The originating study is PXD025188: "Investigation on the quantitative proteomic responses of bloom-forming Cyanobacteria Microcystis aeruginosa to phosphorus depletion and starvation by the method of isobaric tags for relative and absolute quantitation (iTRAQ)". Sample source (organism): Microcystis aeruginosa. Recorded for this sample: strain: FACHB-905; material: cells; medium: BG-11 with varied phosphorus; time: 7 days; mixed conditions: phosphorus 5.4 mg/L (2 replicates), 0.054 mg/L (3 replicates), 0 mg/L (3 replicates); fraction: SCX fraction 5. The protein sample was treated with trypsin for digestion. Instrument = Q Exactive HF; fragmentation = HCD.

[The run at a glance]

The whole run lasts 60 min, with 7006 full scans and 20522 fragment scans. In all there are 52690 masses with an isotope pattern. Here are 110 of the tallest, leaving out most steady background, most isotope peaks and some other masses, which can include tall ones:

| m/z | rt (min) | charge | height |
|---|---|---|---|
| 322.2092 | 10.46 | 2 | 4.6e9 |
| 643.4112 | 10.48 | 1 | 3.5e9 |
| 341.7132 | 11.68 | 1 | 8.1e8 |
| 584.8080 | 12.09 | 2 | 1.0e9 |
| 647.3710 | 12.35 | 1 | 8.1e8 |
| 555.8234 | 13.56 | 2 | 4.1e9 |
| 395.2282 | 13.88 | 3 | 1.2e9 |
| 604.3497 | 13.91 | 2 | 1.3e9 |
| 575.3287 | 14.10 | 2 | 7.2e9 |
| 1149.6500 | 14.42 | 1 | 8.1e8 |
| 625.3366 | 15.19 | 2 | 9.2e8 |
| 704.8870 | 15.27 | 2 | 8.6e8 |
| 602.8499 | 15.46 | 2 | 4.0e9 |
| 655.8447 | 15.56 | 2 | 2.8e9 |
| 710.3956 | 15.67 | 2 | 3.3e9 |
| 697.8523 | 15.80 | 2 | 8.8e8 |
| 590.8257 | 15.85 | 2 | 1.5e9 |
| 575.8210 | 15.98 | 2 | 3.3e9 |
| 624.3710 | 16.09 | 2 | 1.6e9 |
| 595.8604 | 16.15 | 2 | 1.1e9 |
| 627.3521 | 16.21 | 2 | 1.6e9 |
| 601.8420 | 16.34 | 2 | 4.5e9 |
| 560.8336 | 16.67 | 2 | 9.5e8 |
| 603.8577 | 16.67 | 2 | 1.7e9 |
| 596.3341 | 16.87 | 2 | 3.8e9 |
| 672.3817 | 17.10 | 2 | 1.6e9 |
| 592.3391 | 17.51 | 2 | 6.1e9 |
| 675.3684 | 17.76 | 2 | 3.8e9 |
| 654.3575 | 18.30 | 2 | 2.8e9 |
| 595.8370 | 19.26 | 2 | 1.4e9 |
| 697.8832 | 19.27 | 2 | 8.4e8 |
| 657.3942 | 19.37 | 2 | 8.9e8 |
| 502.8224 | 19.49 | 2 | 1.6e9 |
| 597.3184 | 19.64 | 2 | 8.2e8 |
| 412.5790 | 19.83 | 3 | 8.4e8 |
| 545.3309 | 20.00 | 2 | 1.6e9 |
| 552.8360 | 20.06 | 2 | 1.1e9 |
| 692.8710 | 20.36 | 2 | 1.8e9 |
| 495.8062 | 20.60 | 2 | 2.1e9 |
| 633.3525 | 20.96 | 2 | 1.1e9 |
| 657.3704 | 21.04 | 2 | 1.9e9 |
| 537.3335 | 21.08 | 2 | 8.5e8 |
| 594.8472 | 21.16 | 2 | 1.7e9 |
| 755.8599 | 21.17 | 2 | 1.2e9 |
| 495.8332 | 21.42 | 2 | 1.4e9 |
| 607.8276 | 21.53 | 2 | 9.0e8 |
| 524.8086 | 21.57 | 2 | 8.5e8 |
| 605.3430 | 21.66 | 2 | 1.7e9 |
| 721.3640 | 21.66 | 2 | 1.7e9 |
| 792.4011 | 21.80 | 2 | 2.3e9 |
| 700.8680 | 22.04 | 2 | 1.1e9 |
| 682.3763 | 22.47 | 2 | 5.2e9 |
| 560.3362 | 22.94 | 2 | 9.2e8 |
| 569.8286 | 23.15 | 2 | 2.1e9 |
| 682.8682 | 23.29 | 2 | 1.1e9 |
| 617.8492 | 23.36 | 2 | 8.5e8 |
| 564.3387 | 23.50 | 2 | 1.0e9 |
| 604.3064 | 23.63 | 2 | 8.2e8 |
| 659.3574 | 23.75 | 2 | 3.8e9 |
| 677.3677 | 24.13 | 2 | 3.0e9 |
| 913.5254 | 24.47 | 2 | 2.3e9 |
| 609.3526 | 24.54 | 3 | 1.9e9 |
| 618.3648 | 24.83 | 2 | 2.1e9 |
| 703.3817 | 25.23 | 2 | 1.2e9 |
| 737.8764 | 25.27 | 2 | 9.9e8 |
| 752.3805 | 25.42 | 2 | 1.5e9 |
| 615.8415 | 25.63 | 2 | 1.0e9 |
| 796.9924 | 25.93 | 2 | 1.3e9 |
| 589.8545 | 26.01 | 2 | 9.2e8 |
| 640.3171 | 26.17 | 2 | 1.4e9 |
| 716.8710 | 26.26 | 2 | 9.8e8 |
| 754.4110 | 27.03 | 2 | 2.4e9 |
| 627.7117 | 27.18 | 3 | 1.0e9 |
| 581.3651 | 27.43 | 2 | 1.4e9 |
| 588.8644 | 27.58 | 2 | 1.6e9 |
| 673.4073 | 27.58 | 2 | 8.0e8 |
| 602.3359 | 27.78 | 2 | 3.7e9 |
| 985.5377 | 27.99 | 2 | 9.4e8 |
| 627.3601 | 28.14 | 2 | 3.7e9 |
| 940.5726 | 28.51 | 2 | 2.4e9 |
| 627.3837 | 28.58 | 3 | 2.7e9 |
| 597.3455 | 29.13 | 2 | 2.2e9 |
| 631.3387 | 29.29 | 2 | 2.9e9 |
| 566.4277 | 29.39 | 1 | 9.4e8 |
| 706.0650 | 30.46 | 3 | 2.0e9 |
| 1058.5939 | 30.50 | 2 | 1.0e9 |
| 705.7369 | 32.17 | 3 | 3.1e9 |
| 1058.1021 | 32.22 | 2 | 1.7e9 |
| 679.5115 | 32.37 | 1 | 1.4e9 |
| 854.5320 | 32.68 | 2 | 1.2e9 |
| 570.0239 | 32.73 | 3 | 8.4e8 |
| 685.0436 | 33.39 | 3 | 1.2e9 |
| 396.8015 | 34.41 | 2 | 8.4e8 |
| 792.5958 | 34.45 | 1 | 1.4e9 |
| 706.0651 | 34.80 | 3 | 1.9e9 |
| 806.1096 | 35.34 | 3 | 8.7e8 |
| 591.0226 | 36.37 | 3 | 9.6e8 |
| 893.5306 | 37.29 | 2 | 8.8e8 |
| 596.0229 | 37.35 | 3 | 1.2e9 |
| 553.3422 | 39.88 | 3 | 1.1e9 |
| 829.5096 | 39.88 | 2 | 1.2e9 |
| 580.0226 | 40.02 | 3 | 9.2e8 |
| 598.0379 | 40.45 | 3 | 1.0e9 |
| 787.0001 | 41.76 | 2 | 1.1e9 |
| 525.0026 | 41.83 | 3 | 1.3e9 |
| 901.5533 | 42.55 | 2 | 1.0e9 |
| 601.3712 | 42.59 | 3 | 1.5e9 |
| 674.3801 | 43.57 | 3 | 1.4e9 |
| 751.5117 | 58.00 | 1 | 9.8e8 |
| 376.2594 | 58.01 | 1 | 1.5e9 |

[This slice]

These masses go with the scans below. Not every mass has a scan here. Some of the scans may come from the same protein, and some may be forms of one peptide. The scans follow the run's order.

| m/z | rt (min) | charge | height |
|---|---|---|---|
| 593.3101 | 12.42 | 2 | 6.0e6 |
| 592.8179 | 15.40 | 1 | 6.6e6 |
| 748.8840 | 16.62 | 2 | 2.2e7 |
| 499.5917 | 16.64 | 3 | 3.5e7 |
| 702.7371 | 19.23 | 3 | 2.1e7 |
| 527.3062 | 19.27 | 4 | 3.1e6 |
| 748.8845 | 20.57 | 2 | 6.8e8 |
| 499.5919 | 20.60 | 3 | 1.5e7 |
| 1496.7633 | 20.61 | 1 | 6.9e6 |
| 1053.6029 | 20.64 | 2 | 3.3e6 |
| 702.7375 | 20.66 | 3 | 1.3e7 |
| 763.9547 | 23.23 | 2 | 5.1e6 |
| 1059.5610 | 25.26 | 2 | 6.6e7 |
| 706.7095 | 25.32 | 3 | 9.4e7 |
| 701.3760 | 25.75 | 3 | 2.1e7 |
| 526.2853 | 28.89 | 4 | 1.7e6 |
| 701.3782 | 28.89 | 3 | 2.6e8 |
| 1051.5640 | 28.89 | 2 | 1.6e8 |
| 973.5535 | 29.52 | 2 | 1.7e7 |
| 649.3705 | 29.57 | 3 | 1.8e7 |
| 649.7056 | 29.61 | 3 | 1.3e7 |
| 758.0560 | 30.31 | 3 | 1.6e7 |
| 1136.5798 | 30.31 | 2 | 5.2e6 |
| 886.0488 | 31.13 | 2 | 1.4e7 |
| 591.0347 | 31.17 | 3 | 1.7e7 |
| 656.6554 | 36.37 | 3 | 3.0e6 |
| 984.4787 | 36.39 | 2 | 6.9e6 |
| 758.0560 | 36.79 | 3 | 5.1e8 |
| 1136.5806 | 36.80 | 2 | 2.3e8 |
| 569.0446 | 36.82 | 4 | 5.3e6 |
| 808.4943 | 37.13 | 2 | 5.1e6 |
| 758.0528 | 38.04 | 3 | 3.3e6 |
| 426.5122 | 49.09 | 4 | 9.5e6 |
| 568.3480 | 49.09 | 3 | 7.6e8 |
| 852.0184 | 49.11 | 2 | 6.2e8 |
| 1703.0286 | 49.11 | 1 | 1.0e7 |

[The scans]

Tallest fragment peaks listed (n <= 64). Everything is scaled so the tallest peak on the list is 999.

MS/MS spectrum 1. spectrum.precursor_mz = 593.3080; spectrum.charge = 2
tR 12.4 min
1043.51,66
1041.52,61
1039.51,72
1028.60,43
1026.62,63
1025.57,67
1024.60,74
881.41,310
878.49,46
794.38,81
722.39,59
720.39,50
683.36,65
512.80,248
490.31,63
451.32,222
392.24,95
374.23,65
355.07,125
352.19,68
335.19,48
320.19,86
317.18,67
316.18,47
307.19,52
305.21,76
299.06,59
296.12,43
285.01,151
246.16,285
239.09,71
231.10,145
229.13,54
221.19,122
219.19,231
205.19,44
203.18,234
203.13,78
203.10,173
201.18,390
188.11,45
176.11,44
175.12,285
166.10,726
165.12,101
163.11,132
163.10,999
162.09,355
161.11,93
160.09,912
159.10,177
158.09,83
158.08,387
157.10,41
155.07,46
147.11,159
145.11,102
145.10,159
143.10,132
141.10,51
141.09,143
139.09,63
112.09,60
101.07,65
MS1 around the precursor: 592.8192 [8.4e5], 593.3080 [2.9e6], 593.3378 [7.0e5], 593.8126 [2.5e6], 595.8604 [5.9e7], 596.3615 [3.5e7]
Call: [iTRAQ8plex]-SYQQEAR [probable, 90%]
Peaks accounted for: 101.07 = immonium Q, 112.09 = immonium R-NH3, 158.09 = y1-NH3, 175.12 = y1, 229.13 = y2-NH3, 246.16 = y2, 392.24 = b1, 683.36 = b3, 794.38 = y6

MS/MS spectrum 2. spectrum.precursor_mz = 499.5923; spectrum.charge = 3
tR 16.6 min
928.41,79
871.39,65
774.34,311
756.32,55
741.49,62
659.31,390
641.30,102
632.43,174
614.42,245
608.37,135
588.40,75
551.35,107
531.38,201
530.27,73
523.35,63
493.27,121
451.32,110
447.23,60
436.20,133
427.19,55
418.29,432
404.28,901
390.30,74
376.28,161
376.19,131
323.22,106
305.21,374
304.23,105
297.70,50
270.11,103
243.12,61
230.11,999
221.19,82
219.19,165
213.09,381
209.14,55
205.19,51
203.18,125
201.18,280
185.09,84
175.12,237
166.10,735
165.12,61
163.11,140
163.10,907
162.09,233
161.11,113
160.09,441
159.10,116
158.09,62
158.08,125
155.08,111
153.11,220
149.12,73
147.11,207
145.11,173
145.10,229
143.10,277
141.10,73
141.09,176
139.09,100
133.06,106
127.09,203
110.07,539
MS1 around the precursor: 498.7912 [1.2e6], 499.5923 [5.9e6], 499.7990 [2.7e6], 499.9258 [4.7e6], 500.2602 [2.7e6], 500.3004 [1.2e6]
Call: [iTRAQ8plex]-VFGPDETASNR [confident, 99%]
Peaks accounted for: 158.09 = y1-NH3, 175.12 = y1, 270.11 = int(GPD), 376.19 = y3, 376.28 = a1, 404.28 = b1, 436.20 = y8-H2O++, 447.23 = y4, 523.35 = a2, 530.27 = y5-H2O, 551.35 = b2, 608.37 = b3, 659.31 = y6-H2O, 774.34 = y7-H2O, 871.39 = y8-H2O, 928.41 = y9-H2O

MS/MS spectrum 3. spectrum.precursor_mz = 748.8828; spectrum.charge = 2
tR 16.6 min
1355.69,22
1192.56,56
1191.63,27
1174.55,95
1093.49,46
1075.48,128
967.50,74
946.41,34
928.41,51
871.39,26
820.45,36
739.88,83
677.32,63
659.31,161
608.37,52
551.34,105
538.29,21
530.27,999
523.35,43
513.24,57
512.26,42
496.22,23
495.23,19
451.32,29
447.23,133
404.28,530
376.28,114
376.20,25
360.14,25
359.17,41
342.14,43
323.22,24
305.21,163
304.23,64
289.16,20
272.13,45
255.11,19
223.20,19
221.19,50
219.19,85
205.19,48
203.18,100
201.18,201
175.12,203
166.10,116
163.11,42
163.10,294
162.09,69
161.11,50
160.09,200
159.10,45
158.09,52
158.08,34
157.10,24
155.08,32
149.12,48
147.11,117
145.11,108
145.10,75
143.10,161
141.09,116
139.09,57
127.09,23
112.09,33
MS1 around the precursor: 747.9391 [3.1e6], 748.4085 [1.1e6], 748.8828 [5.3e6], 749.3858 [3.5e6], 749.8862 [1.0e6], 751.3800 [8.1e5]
Same neutral mass as scan 2, at another charge and at about the same time. Recurring here: scan 2's b1, b2, b3, y1, y3 and y4.
Call: [iTRAQ8plex]-VFGPDETASNR [confident, 99%]
Peaks accounted for: 112.09 = immonium R-NH3, 127.09 = int(GP-CO), 155.08 = int(GP), 158.09 = y1-NH3, 175.12 = y1, 272.13 = y2-NH3, 289.16 = y2, 359.17 = y3-NH3, 376.20 = y3, 376.28 = a1, 404.28 = b1, 447.23 = y4, 523.35 = a2, 530.27 = y5-H2O, 551.34 = b2, 608.37 = b3, 659.31 = y6-H2O, 677.32 = y6, 739.88 = p-H2O++, 820.45 = b5, 871.39 = y8-H2O, 928.41 = y9-H2O, 946.41 = y9, 1075.48 = y10-H2O, 1093.49 = y10

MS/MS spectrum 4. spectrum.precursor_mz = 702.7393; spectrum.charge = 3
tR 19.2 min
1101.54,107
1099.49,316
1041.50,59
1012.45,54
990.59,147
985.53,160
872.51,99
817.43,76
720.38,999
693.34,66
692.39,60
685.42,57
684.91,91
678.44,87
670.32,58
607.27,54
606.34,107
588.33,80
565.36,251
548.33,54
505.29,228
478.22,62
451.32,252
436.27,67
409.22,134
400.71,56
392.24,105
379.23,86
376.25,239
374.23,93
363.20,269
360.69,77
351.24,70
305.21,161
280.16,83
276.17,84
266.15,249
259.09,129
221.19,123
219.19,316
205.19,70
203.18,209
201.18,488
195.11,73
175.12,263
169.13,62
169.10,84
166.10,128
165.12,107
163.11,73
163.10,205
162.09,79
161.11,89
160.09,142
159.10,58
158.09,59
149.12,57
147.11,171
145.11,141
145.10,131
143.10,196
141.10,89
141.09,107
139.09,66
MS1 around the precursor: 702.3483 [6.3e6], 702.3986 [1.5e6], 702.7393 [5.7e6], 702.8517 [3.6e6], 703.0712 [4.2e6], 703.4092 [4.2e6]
Call: [iTRAQ8plex]-AETNPPAITQTINK[iTRAQ8plex] [confident, 99%]
Peaks accounted for: 266.15 = int(PPA), 305.21 = tag ion, 376.25 = b1, 379.23 = int(PPAI), 451.32 = y1, 505.29 = b2, 548.33 = y2-NH3, 565.36 = y2, 588.33 = b3-H2O, 606.34 = b3, 678.44 = y3, 684.91 = y10-H2O++, 692.39 = a4, 720.38 = b4, 817.43 = b5, 985.53 = b7, 990.59 = y6-H2O

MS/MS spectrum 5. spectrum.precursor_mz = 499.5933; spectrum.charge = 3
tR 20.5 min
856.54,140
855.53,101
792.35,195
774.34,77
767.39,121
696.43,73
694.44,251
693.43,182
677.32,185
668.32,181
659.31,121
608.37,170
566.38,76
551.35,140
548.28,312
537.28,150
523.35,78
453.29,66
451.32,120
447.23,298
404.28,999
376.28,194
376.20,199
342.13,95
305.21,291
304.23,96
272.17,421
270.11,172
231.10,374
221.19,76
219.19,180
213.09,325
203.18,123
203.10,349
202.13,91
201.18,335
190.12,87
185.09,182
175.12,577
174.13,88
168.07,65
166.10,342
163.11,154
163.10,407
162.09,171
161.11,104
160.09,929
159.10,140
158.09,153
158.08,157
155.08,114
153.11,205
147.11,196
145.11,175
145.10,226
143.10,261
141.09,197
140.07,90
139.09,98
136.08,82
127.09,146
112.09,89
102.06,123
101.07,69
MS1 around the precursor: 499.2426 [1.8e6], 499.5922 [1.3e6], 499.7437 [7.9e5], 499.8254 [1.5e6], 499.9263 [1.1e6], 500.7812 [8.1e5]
Same precursor as scan 2, but 4 min later. Shared peaks include that scan's b1, b2, b3, y1, y3 and y4.
Call: [iTRAQ8plex]-VFGPDETASNR [confident, 99%]
Peaks accounted for: 102.06 = immonium E, 112.09 = immonium R-NH3, 158.09 = y1-NH3, 175.12 = y1, 270.11 = int(GPD), 376.20 = y3, 376.28 = a1, 404.28 = b1, 447.23 = y4, 523.35 = a2, 548.28 = y5, 551.35 = b2, 608.37 = b3, 659.31 = y6-H2O, 677.32 = y6, 774.34 = y7-H2O, 792.35 = y7

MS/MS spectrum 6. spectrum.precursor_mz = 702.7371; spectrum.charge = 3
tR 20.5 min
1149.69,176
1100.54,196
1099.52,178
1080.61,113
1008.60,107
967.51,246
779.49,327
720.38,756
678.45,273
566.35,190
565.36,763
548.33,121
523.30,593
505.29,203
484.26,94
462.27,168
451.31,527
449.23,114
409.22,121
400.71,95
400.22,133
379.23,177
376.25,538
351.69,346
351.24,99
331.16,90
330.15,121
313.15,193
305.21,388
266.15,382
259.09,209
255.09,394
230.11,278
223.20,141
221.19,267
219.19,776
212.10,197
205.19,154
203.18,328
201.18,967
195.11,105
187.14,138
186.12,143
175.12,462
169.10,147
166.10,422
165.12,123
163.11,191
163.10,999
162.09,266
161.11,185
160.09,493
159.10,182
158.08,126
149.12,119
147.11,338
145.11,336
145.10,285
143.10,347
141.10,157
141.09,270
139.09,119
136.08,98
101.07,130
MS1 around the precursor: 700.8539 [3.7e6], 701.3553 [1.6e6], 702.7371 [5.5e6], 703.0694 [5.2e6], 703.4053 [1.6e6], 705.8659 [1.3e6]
The same precursor as scan 4. Shared peaks include scan 4's b1, b2, b4, y1, y2 and y3.
Call: [iTRAQ8plex]-AETNPPAITQTINK[iTRAQ8plex] [confident, 99%]
Peaks accounted for: 101.07 = immonium Q, 266.15 = int(PPA), 305.21 = tag ion, 313.15 = int(TNP), 331.16 = int(TQT), 376.25 = b1, 379.23 = int(PPAI), 451.31 = y1, 505.29 = b2, 548.33 = y2-NH3, 565.36 = y2, 678.45 = y3, 720.38 = b4, 779.49 = y4, 967.51 = b7-H2O, 1008.60 = y6

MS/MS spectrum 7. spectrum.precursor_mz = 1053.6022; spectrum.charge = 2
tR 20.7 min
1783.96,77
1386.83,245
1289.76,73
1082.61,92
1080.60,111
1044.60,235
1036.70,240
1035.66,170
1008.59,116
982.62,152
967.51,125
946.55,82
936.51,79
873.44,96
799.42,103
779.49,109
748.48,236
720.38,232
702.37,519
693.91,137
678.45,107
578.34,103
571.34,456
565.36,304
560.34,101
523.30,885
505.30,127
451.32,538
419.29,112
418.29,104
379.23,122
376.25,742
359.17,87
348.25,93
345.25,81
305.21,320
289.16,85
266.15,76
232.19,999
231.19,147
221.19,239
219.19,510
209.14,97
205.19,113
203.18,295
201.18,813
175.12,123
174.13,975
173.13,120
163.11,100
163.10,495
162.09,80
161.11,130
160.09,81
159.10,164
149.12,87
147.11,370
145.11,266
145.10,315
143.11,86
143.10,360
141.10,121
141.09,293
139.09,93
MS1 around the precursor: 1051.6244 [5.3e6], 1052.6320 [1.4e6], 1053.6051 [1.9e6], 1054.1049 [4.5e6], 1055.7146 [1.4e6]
Same neutral mass as scan 6, at another charge and at about the same time. Recurring here: scan 6's b1, b2, b4, y1, y2, y3, y4 and y6.
Call: [iTRAQ8plex]-AETNPPAITQTINK[iTRAQ8plex] [confident, 99%]
Peaks accounted for: 266.15 = int(PPA), 305.21 = tag ion, 348.25 = a1, 376.25 = b1, 379.23 = int(PPAI), 451.32 = y1, 505.30 = b2, 565.36 = y2, 578.34 = a3, 678.45 = y3, 693.91 = y10++, 702.37 = b4-H2O, 720.38 = b4, 779.49 = y4, 799.42 = b5-H2O, 967.51 = b7-H2O, 1008.59 = y6, 1044.60 = p-H2O++, 1080.60 = b8-H2O, 1289.76 = y9, 1386.83 = y10

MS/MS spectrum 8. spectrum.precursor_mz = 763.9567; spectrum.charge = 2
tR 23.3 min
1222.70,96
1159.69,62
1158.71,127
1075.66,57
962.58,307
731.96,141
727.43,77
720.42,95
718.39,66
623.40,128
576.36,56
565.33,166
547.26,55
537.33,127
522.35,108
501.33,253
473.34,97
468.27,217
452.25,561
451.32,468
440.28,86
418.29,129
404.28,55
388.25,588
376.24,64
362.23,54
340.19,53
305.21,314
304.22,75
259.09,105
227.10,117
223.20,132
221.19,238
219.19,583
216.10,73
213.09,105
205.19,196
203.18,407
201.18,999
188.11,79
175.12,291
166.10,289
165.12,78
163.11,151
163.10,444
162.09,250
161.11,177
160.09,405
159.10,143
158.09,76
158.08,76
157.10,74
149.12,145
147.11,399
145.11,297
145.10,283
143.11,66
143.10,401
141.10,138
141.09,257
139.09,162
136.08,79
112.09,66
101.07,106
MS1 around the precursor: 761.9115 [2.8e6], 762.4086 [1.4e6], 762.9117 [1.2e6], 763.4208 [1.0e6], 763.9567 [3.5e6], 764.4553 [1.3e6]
Call: [iTRAQ8plex]-M[Oxidation]IPEITAK[iTRAQ8plex] [confident, 99%]
Peaks accounted for: 305.21 = tag ion, 451.32 = y1, 452.25 = b1, 501.33 = b2-CH4SO, 522.35 = y2, 537.33 = a2, 565.33 = b2, 623.40 = y3, 727.43 = b4-CH4SO, 731.96 = p-CH4SO++, 962.58 = y6, 1075.66 = y7

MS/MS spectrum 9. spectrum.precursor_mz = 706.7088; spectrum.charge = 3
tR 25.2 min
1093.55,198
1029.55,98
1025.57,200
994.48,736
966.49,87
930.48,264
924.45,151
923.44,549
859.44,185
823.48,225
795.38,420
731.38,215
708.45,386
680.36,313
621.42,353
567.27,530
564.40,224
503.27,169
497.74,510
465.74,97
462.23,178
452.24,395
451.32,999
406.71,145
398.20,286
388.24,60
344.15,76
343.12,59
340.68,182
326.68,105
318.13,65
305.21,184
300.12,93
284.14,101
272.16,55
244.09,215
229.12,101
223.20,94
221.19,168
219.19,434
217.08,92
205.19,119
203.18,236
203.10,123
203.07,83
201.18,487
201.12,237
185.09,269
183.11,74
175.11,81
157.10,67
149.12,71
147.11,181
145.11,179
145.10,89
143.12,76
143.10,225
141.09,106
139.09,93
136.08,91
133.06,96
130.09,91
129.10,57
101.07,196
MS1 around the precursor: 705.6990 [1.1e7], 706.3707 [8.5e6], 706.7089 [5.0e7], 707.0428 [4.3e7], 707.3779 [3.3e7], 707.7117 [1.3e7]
Call: [iTRAQ8plex]-M[Oxidation]DLDQAVTTDSGLK[iTRAQ8plex] [confident, 99%]
Peaks accounted for: 101.07 = immonium Q, 175.11 = int(TT-CO), 183.11 = int(VT-H2O), 185.09 = int(TT-H2O), 201.12 = int(VT), 203.07 = int(DS), 203.10 = int(TT), 217.08 = int(TD), 229.12 = int(DL), 244.09 = int(DQ), 272.16 = int(AVT), 300.12 = int(TTD-H2O), 305.21 = tag ion, 318.13 = int(TTD), 344.15 = int(DLD), 451.32 = y1, 452.24 = b1, 503.27 = b2-CH4SO, 564.40 = y2, 567.27 = b2, 621.42 = y3, 680.36 = b3, 708.45 = y4, 731.38 = b4-CH4SO, 795.38 = b4, 823.48 = y5, 859.44 = b5-CH4SO, 923.44 = b5, 930.48 = b6-CH4SO, 966.49 = a6, 994.48 = b6, 1025.57 = y7, 1029.55 = b7-CH4SO, 1093.55 = b7

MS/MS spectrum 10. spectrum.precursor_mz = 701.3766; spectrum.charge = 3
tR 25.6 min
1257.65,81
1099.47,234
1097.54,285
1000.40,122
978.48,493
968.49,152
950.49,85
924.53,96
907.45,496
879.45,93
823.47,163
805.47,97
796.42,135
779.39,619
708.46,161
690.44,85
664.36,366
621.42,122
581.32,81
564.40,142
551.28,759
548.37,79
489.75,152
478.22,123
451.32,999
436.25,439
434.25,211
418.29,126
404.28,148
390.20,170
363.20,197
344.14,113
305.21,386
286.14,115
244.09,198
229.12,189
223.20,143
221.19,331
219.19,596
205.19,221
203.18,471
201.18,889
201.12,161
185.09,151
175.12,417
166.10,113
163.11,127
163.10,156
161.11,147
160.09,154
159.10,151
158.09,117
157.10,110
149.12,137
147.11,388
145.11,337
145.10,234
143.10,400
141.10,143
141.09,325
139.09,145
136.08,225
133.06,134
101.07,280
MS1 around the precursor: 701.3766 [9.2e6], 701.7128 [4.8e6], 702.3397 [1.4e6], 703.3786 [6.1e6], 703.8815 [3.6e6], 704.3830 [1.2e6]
Compared with scan 9, the neutral mass is about 16.00 Da lighter. Recurring here: scan 9's y1, y2, y3, y4 and y5. Shifted by that mass: scan 9's b1 to 436.25, b2 to 551.28, b3 to 664.36, b4 to 779.39, b5 to 907.45.
Call: [iTRAQ8plex]-MDLDQAVTTDSGLK[iTRAQ8plex] [confident, 99%]
Peaks accounted for: 101.07 = immonium Q, 305.21 = tag ion, 344.14 = int(DLD), 436.25 = b1, 451.32 = y1, 551.28 = b2, 564.40 = y2, 621.42 = y3, 664.36 = b3, 690.44 = y4-H2O, 708.46 = y4, 779.39 = b4, 805.47 = y5-H2O, 823.47 = y5, 879.45 = a5, 907.45 = b5, 924.53 = y6, 950.49 = a6, 978.48 = b6

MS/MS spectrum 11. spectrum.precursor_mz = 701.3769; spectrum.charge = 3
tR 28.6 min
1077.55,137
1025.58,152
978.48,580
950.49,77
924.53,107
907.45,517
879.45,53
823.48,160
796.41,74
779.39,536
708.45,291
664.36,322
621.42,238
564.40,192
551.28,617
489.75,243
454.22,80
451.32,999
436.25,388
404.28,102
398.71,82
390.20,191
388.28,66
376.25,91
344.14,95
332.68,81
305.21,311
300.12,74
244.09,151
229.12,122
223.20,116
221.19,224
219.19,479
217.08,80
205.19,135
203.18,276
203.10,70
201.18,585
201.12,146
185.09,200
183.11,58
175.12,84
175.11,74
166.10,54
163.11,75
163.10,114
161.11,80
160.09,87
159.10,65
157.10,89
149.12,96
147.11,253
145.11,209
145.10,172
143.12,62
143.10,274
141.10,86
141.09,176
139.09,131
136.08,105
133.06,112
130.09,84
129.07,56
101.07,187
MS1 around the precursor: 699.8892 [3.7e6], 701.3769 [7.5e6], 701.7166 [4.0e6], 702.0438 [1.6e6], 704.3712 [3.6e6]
Same precursor as scan 10, but 3 min later. The peaks in common include scan 10's b5, b6, y1, y2, y3, y4, y5 and y6.
Call: [iTRAQ8plex]-MDLDQAVTTDSGLK[iTRAQ8plex] [confident, 99%]
Peaks accounted for: 101.07 = immonium Q, 175.11 = int(TT-CO), 183.11 = int(VT-H2O), 185.09 = int(TT-H2O), 201.12 = int(VT), 203.10 = int(TT), 217.08 = int(TD), 229.12 = int(DL), 244.09 = int(DQ), 305.21 = tag ion, 344.14 = int(DLD), 436.25 = b1, 451.32 = y1, 551.28 = b2, 564.40 = y2, 621.42 = y3, 664.36 = b3, 708.45 = y4, 779.39 = b4, 823.48 = y5, 879.45 = a5, 907.45 = b5, 924.53 = y6, 950.49 = a6, 978.48 = b6, 1025.58 = y7, 1077.55 = b7

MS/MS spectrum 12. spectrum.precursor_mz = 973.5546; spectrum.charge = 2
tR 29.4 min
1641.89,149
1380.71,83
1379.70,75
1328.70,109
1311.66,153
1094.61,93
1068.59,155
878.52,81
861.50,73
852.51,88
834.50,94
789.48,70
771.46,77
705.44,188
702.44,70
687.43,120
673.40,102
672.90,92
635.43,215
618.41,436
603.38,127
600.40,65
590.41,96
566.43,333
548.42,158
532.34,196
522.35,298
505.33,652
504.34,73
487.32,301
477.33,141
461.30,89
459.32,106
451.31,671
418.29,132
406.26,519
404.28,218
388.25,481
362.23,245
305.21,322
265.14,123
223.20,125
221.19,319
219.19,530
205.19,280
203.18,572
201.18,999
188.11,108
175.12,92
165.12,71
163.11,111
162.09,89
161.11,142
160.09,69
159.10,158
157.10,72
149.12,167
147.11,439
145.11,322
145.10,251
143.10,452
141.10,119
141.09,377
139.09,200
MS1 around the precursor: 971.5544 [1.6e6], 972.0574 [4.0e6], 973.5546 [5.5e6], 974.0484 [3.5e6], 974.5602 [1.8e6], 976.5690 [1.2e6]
Call: [iTRAQ8plex]-TVISFTDQDIAK[iTRAQ8plex] [confident, 99%]
Peaks accounted for: 305.21 = tag ion, 406.26 = b1, 451.31 = y1, 477.33 = a2, 487.32 = b2-H2O, 505.33 = b2, 522.35 = y2, 590.41 = a3, 600.40 = b3-H2O, 618.41 = b3, 635.43 = y3, 687.43 = b4-H2O, 705.44 = b4, 834.50 = b5-H2O, 852.51 = b5, 861.50 = y5-NH3, 878.52 = y5, 1068.59 = b7, 1311.66 = b9, 1328.70 = y9

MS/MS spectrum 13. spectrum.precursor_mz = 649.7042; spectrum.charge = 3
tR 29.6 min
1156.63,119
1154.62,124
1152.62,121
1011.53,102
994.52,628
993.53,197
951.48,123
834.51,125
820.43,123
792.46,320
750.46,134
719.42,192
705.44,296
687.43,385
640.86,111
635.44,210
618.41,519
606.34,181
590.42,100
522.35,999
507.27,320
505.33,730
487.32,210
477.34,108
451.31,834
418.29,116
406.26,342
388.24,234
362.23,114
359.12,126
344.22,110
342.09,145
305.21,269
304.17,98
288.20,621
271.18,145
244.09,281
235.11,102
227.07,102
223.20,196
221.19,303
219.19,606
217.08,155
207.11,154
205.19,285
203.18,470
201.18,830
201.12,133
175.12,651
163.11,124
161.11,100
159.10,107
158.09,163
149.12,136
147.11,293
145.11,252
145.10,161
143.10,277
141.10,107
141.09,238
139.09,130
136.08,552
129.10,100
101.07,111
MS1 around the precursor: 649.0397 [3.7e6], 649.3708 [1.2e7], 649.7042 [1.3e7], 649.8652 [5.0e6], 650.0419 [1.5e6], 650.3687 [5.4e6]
Call: [iTRAQ8plex]-TVISFTDQDIAK[iTRAQ8plex] at M+1 [confident, 98%]
Peaks accounted for: 101.07 = immonium Q, 305.21 = tag ion, 359.12 = int(DQD), 406.26 = b1, 451.31 = y1, 487.32 = b2-H2O, 505.33 = b2, 522.35 = y2, 590.42 = a3, 618.41 = b3, 635.44 = y3, 687.43 = b4-H2O, 705.44 = b4, 750.46 = y4, 834.51 = b5-H2O

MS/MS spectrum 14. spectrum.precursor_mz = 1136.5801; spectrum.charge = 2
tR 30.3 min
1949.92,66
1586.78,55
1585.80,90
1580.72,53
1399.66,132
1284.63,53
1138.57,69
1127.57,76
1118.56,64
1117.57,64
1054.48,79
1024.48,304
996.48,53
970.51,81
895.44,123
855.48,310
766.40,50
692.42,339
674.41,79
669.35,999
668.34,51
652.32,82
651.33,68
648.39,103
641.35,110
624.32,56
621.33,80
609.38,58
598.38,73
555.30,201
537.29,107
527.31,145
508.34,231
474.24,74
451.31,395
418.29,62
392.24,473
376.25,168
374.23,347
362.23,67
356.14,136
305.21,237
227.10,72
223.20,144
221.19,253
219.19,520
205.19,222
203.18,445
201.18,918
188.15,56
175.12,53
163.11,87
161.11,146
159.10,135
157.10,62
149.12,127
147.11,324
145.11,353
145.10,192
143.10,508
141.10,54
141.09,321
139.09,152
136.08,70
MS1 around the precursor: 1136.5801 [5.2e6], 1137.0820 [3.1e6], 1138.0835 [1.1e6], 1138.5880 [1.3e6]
Call: [iTRAQ8plex]-SYNPEELFDYTTGK[iTRAQ8plex] [confident, 99%]
Peaks accounted for: 136.08 = immonium Y, 227.10 = int(PE), 305.21 = tag ion, 356.14 = int(PEE), 392.24 = b1, 451.31 = y1, 508.34 = y2, 527.31 = a2, 537.29 = b2-H2O, 555.30 = b2, 609.38 = y3, 641.35 = a3, 651.33 = b3-H2O, 652.32 = b3-NH3, 669.35 = b3, 692.42 = y4-H2O, 766.40 = b4, 855.48 = y5-H2O, 895.44 = b5, 970.51 = y6-H2O, 1024.48 = b6, 1117.57 = y7-H2O, 1118.56 = y7-NH3, 1127.57 = p-H2O++, 1284.63 = b8, 1399.66 = b9, 1585.80 = y11-H2O, 1586.78 = y11-NH3

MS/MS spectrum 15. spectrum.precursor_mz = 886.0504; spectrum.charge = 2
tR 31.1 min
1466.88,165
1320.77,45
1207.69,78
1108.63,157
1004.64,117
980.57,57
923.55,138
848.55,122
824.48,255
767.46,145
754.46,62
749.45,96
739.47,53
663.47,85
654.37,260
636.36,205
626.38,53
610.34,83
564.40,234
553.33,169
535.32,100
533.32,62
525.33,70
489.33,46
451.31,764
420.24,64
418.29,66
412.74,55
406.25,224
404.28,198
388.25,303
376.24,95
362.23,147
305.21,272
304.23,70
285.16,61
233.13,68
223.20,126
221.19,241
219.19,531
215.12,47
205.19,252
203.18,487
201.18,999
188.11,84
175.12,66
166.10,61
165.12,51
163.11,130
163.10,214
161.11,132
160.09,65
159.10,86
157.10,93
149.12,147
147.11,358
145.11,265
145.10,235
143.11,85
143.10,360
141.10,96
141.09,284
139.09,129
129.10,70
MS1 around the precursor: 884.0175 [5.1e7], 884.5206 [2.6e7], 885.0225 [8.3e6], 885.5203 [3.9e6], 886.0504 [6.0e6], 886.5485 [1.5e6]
Call: [iTRAQ8plex]-TFTIGVGQVIK[iTRAQ8plex] [confident, 99%]
Peaks accounted for: 285.16 = int(VGQ), 406.25 = b1, 451.31 = y1, 525.33 = a2, 535.32 = b2-H2O, 553.33 = b2, 564.40 = y2, 626.38 = a3, 636.36 = b3-H2O, 654.37 = b3, 663.47 = y3, 739.47 = a4, 749.45 = b4-H2O, 767.46 = b4, 824.48 = b5, 848.55 = y5, 923.55 = b6, 980.57 = b7, 1004.64 = y7, 1108.63 = b8, 1207.69 = b9, 1320.77 = b10

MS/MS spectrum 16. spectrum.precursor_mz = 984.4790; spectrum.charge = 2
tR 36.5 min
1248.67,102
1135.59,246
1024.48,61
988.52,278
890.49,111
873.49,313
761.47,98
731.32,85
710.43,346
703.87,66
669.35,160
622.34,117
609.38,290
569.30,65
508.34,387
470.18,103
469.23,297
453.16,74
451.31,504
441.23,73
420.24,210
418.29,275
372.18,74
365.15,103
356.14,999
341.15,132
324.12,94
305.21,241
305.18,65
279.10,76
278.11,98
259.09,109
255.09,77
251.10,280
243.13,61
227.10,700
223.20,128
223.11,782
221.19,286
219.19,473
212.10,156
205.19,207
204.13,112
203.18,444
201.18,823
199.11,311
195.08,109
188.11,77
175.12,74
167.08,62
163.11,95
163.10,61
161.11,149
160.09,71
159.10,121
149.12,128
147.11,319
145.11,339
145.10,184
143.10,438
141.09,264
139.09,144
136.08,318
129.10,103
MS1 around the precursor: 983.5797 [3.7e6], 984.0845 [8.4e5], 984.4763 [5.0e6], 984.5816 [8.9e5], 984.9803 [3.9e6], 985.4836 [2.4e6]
Against scan 14, the neutral mass is about 304.20 Da lighter. The peaks in common include scan 14's y1, y2 and y3. Shifted by that mass: scan 14's b2 to 251.10, b3 to 365.15.
Call: SYNPEELFDYTTGK[iTRAQ8plex] [confident, 99%]
Peaks accounted for: 136.08 = immonium Y, 223.11 = a2, 251.10 = b2, 305.21 = tag ion, 341.15 = int(NPE), 356.14 = int(PEE), 365.15 = b3, 451.31 = y1, 469.23 = int(PEEL), 508.34 = y2, 609.38 = y3, 710.43 = y4, 731.32 = int(PEELFD), 873.49 = y5, 988.52 = y6, 1135.59 = y7, 1248.67 = y8

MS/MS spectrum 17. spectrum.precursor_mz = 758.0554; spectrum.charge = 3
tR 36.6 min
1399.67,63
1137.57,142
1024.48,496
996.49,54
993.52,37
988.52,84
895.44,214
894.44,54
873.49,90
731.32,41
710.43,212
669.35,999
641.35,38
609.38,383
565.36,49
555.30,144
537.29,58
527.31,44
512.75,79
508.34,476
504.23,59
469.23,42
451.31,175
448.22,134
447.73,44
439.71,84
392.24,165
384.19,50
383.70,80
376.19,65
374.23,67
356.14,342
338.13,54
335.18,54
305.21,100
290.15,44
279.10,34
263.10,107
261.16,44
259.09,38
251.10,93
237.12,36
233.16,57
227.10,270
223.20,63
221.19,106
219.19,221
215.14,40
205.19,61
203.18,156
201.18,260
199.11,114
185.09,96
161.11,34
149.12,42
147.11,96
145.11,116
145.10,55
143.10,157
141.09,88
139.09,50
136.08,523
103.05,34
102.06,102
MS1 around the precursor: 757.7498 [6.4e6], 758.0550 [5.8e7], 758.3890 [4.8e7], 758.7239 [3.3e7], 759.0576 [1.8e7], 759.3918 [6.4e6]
Same neutral mass as scan 14, in a different charge state, but 6 min later. Shared peaks include that scan's b2, b3, b5, b6, b9, y1, y2 and y3.
Call: [iTRAQ8plex]-SYNPEELFDYTTGK[iTRAQ8plex] [confident, 99%]
Peaks accounted for: 102.06 = immonium E, 136.08 = immonium Y, 199.11 = int(PE-CO), 227.10 = int(PE), 233.16 = int(LF-CO), 251.10 = int(DY-CO), 259.09 = int(EE), 261.16 = int(LF), 263.10 = int(FD), 279.10 = int(DY), 305.21 = tag ion, 338.13 = int(PEE-H2O), 356.14 = int(PEE), 376.19 = int(LFD), 392.24 = b1, 451.31 = y1, 469.23 = int(PEEL), 508.34 = y2, 527.31 = a2, 537.29 = b2-H2O, 555.30 = b2, 609.38 = y3, 641.35 = a3, 669.35 = b3, 710.43 = y4, 731.32 = int(PEELFD), 873.49 = y5, 895.44 = b5, 988.52 = y6, 996.49 = a6, 1024.48 = b6, 1137.57 = b7, 1399.67 = b9

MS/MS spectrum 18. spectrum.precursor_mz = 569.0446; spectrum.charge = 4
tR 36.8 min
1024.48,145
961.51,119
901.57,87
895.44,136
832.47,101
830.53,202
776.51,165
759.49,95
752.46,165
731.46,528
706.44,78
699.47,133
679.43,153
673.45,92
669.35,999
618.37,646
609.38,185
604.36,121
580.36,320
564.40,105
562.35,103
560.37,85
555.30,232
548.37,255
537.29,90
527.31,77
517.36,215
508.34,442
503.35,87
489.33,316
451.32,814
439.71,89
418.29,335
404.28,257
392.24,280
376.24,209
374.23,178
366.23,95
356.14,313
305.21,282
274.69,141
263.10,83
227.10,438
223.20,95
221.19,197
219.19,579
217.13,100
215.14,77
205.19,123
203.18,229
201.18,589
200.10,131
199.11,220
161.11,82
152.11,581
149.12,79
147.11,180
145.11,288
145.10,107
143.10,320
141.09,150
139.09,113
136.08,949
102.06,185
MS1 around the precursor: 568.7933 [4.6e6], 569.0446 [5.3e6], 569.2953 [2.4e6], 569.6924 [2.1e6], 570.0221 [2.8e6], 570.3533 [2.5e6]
Call: [iTRAQ8plex]-SYNPEELFDYTTGK[iTRAQ8plex] at M+1 [confident, 99%]
Peaks accounted for: 102.06 = immonium E, 136.08 = immonium Y, 305.21 = tag ion, 356.14 = int(PEE), 392.24 = b1, 451.32 = y1, 508.34 = y2, 527.31 = a2, 537.29 = b2-H2O, 555.30 = b2, 609.38 = y3, 669.35 = b3, 895.44 = b5, 1024.48 = b6

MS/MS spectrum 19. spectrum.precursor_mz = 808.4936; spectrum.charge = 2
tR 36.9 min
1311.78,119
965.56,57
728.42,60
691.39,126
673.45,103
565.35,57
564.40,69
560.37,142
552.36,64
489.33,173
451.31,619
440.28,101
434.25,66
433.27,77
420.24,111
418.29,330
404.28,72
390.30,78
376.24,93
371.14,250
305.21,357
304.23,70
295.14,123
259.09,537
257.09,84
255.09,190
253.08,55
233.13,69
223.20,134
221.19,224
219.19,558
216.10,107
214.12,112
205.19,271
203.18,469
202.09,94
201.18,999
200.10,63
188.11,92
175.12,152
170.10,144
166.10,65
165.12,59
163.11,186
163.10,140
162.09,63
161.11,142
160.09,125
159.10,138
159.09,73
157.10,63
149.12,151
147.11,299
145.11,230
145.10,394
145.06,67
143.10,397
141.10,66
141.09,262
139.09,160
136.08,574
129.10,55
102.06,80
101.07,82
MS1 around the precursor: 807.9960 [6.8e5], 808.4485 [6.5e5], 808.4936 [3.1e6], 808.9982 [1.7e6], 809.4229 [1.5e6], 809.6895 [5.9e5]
Call: [iTRAQ8plex]-LAALYEVTK[iTRAQ8plex] [confident, 99%]
Peaks accounted for: 102.06 = immonium E, 136.08 = immonium Y, 305.21 = tag ion, 390.30 = a1, 418.29 = b1, 451.31 = y1, 489.33 = b2, 552.36 = y2, 560.37 = b3, 673.45 = b4, 965.56 = b6

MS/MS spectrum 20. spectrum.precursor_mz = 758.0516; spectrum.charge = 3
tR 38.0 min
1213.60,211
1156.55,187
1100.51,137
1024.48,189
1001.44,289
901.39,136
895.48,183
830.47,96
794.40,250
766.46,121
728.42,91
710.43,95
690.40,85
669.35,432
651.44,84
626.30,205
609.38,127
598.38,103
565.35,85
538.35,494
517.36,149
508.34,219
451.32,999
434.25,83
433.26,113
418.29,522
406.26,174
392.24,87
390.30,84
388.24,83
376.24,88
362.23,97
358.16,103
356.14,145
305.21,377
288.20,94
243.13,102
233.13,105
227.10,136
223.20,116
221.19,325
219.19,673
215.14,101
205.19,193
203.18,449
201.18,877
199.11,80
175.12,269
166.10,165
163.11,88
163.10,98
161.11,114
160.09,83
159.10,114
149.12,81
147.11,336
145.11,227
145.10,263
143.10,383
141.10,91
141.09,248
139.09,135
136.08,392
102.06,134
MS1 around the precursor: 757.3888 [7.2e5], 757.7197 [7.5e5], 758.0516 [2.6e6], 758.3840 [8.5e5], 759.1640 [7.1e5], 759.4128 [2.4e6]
Same precursor as scan 17. Recurring here: scan 17's b1, b3, b6, y1, y2, y3 and y4.
Call: [iTRAQ8plex]-SYNPEELFDYTTGK[iTRAQ8plex] [probable, 90%]
Peaks accounted for: 102.06 = immonium E, 136.08 = immonium Y, 305.21 = tag ion, 392.24 = b1, 451.32 = y1, 508.34 = y2, 609.38 = y3, 669.35 = b3, 710.43 = y4, 1024.48 = b6

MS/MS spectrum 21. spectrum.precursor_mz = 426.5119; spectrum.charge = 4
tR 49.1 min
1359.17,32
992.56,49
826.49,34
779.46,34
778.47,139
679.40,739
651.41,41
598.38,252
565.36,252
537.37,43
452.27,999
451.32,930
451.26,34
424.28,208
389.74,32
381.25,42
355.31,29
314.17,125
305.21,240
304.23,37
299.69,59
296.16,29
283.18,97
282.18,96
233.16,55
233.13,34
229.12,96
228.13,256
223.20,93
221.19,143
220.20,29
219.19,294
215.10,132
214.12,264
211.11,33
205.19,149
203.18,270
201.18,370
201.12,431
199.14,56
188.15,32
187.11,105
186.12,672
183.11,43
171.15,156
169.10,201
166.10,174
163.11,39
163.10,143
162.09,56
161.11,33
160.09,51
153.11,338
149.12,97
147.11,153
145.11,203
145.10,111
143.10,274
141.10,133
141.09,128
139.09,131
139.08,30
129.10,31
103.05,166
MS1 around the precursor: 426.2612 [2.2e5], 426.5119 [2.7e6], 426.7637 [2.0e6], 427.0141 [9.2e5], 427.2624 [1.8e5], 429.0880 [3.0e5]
Call: [iTRAQ8plex]-FINVVDLFK[iTRAQ8plex] [confident, 99%]
Peaks accounted for: 299.69 = y2++, 305.21 = tag ion, 314.17 = int(VVD), 424.28 = a1, 451.32 = y1, 452.27 = b1, 537.37 = a2, 565.36 = b2, 598.38 = y2, 651.41 = a3, 679.40 = b3, 778.47 = b4, 826.49 = y4, 992.56 = b6

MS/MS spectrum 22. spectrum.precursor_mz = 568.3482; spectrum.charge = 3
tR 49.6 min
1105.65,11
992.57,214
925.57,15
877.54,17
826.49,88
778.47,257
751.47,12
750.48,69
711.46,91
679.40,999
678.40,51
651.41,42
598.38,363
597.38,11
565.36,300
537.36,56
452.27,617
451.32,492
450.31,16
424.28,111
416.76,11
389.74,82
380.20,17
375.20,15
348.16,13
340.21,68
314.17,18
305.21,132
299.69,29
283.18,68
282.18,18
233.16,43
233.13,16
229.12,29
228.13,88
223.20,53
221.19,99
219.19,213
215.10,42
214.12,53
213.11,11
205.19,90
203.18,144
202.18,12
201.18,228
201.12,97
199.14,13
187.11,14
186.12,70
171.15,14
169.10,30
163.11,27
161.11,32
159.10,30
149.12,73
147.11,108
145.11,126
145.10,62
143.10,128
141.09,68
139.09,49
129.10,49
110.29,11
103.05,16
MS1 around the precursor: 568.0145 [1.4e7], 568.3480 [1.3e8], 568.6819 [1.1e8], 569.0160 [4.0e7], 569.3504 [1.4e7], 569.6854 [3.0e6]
Same neutral mass as scan 21, in a different charge state. The peaks in common include scan 21's b2, b3, b4, b6, y1, y2, y2++ and y4.
Call: [iTRAQ8plex]-FINVVDLFK[iTRAQ8plex] [confident, 99%]
Peaks accounted for: 171.15 = int(VV-CO), 186.12 = int(NV-CO), 187.11 = int(VD-CO), 199.14 = int(VV), 201.12 = int(DL-CO), 214.12 = int(NV), 215.10 = int(VD), 228.13 = int(IN), 229.12 = int(DL), 299.69 = y2++, 314.17 = int(VVD), 424.28 = a1, 451.32 = y1, 452.27 = b1, 537.36 = a2, 565.36 = b2, 598.38 = y2, 651.41 = a3, 679.40 = b3, 711.46 = y3, 750.48 = a4, 778.47 = b4, 826.49 = y4, 877.54 = b5, 925.57 = y5, 992.57 = b6, 1105.65 = b7

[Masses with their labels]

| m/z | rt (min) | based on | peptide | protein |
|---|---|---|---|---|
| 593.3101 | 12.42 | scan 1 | [iTRAQ8plex]-SYQQEAR | Probable phosphoketolase (B0JMM4) |
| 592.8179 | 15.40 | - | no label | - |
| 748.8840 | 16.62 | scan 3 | [iTRAQ8plex]-VFGPDETASNR | Probable phosphoketolase (B0JMM4) |
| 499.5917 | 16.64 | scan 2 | [iTRAQ8plex]-VFGPDETASNR | Probable phosphoketolase (B0JMM4) |
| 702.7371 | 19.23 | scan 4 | [iTRAQ8plex]-AETNPPAITQTINK[iTRAQ8plex] | ytfC |
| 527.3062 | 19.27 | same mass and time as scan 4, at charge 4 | [iTRAQ8plex]-AETNPPAITQTINK[iTRAQ8plex] | ytfC |
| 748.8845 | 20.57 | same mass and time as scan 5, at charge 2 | [iTRAQ8plex]-VFGPDETASNR | Probable phosphoketolase (B0JMM4) |
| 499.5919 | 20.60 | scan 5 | [iTRAQ8plex]-VFGPDETASNR | Probable phosphoketolase (B0JMM4) |
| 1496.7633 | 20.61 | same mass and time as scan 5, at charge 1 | [iTRAQ8plex]-VFGPDETASNR | Probable phosphoketolase (B0JMM4) |
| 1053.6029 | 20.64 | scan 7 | [iTRAQ8plex]-AETNPPAITQTINK[iTRAQ8plex] | ytfC |
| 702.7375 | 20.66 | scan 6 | [iTRAQ8plex]-AETNPPAITQTINK[iTRAQ8plex] | ytfC |
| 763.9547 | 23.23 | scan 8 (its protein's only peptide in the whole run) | [iTRAQ8plex]-M[Oxidation]IPEITAK[iTRAQ8plex] | cynS (rests on one peptide) |
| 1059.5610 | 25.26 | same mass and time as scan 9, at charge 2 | [iTRAQ8plex]-M[Oxidation]DLDQAVTTDSGLK[iTRAQ8plex] | ytfC |
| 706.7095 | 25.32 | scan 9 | [iTRAQ8plex]-M[Oxidation]DLDQAVTTDSGLK[iTRAQ8plex] | ytfC |
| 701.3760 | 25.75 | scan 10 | [iTRAQ8plex]-MDLDQAVTTDSGLK[iTRAQ8plex] | ytfC |
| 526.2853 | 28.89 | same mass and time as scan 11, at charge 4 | [iTRAQ8plex]-MDLDQAVTTDSGLK[iTRAQ8plex] | ytfC |
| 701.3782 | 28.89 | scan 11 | [iTRAQ8plex]-MDLDQAVTTDSGLK[iTRAQ8plex] | ytfC |
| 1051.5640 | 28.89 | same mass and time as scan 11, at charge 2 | [iTRAQ8plex]-MDLDQAVTTDSGLK[iTRAQ8plex] | ytfC |
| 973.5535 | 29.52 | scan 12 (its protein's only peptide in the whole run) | [iTRAQ8plex]-TVISFTDQDIAK[iTRAQ8plex] | DUF2555 domain-containing protein (B0JJD2) (rests on one peptide) |
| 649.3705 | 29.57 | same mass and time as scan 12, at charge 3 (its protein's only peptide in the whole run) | [iTRAQ8plex]-TVISFTDQDIAK[iTRAQ8plex] | DUF2555 domain-containing protein (B0JJD2) (rests on one peptide) |
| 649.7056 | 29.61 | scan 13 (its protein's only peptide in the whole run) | [iTRAQ8plex]-TVISFTDQDIAK[iTRAQ8plex] at M+1 | DUF2555 domain-containing protein (B0JJD2) (rests on one peptide) |
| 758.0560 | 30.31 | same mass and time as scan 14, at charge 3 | [iTRAQ8plex]-SYNPEELFDYTTGK[iTRAQ8plex] | Probable phosphoketolase (B0JMM4) |
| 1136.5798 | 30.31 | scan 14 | [iTRAQ8plex]-SYNPEELFDYTTGK[iTRAQ8plex] | Probable phosphoketolase (B0JMM4) |
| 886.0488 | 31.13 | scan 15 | [iTRAQ8plex]-TFTIGVGQVIK[iTRAQ8plex] | ytfC |
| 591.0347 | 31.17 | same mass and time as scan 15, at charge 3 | [iTRAQ8plex]-TFTIGVGQVIK[iTRAQ8plex] | ytfC |
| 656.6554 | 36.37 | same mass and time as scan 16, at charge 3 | SYNPEELFDYTTGK[iTRAQ8plex] | Probable phosphoketolase (B0JMM4) |
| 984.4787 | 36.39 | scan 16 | SYNPEELFDYTTGK[iTRAQ8plex] | Probable phosphoketolase (B0JMM4) |
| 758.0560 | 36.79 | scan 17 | [iTRAQ8plex]-SYNPEELFDYTTGK[iTRAQ8plex] | Probable phosphoketolase (B0JMM4) |
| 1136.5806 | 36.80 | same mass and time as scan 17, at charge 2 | [iTRAQ8plex]-SYNPEELFDYTTGK[iTRAQ8plex] | Probable phosphoketolase (B0JMM4) |
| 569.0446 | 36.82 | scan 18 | [iTRAQ8plex]-SYNPEELFDYTTGK[iTRAQ8plex] at M+1 | Probable phosphoketolase (B0JMM4) |
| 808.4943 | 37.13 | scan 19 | [iTRAQ8plex]-LAALYEVTK[iTRAQ8plex] | Probable phosphoketolase (B0JMM4) |
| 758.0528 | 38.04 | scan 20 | [iTRAQ8plex]-SYNPEELFDYTTGK[iTRAQ8plex] | Probable phosphoketolase (B0JMM4) |
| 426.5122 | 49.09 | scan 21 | [iTRAQ8plex]-FINVVDLFK[iTRAQ8plex] | Probable phosphoketolase (B0JMM4) |
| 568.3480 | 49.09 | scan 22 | [iTRAQ8plex]-FINVVDLFK[iTRAQ8plex] | Probable phosphoketolase (B0JMM4) |
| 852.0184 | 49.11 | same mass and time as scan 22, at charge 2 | [iTRAQ8plex]-FINVVDLFK[iTRAQ8plex] | Probable phosphoketolase (B0JMM4) |
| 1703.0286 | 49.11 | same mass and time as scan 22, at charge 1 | [iTRAQ8plex]-FINVVDLFK[iTRAQ8plex] | Probable phosphoketolase (B0JMM4) |

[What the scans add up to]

- Scans 1, 2, 3, 5, 14, 16, 17, 18, 19, 20, 21 and 22: 5 peptides of Probable phosphoketolase (MAE_34870, B0JMM4). These scans cover residues 273-279, 341-354, 428-447 and 670-678 of its 806 residues.
- Scans 4, 6, 7, 9, 10, 11 and 15: 3 peptides of Peptidyl-prolyl cis-trans isomerase (ytfC, B0JGJ4). These scans cover residues 35-48, 53-66 and 109-119 of its 169 residues.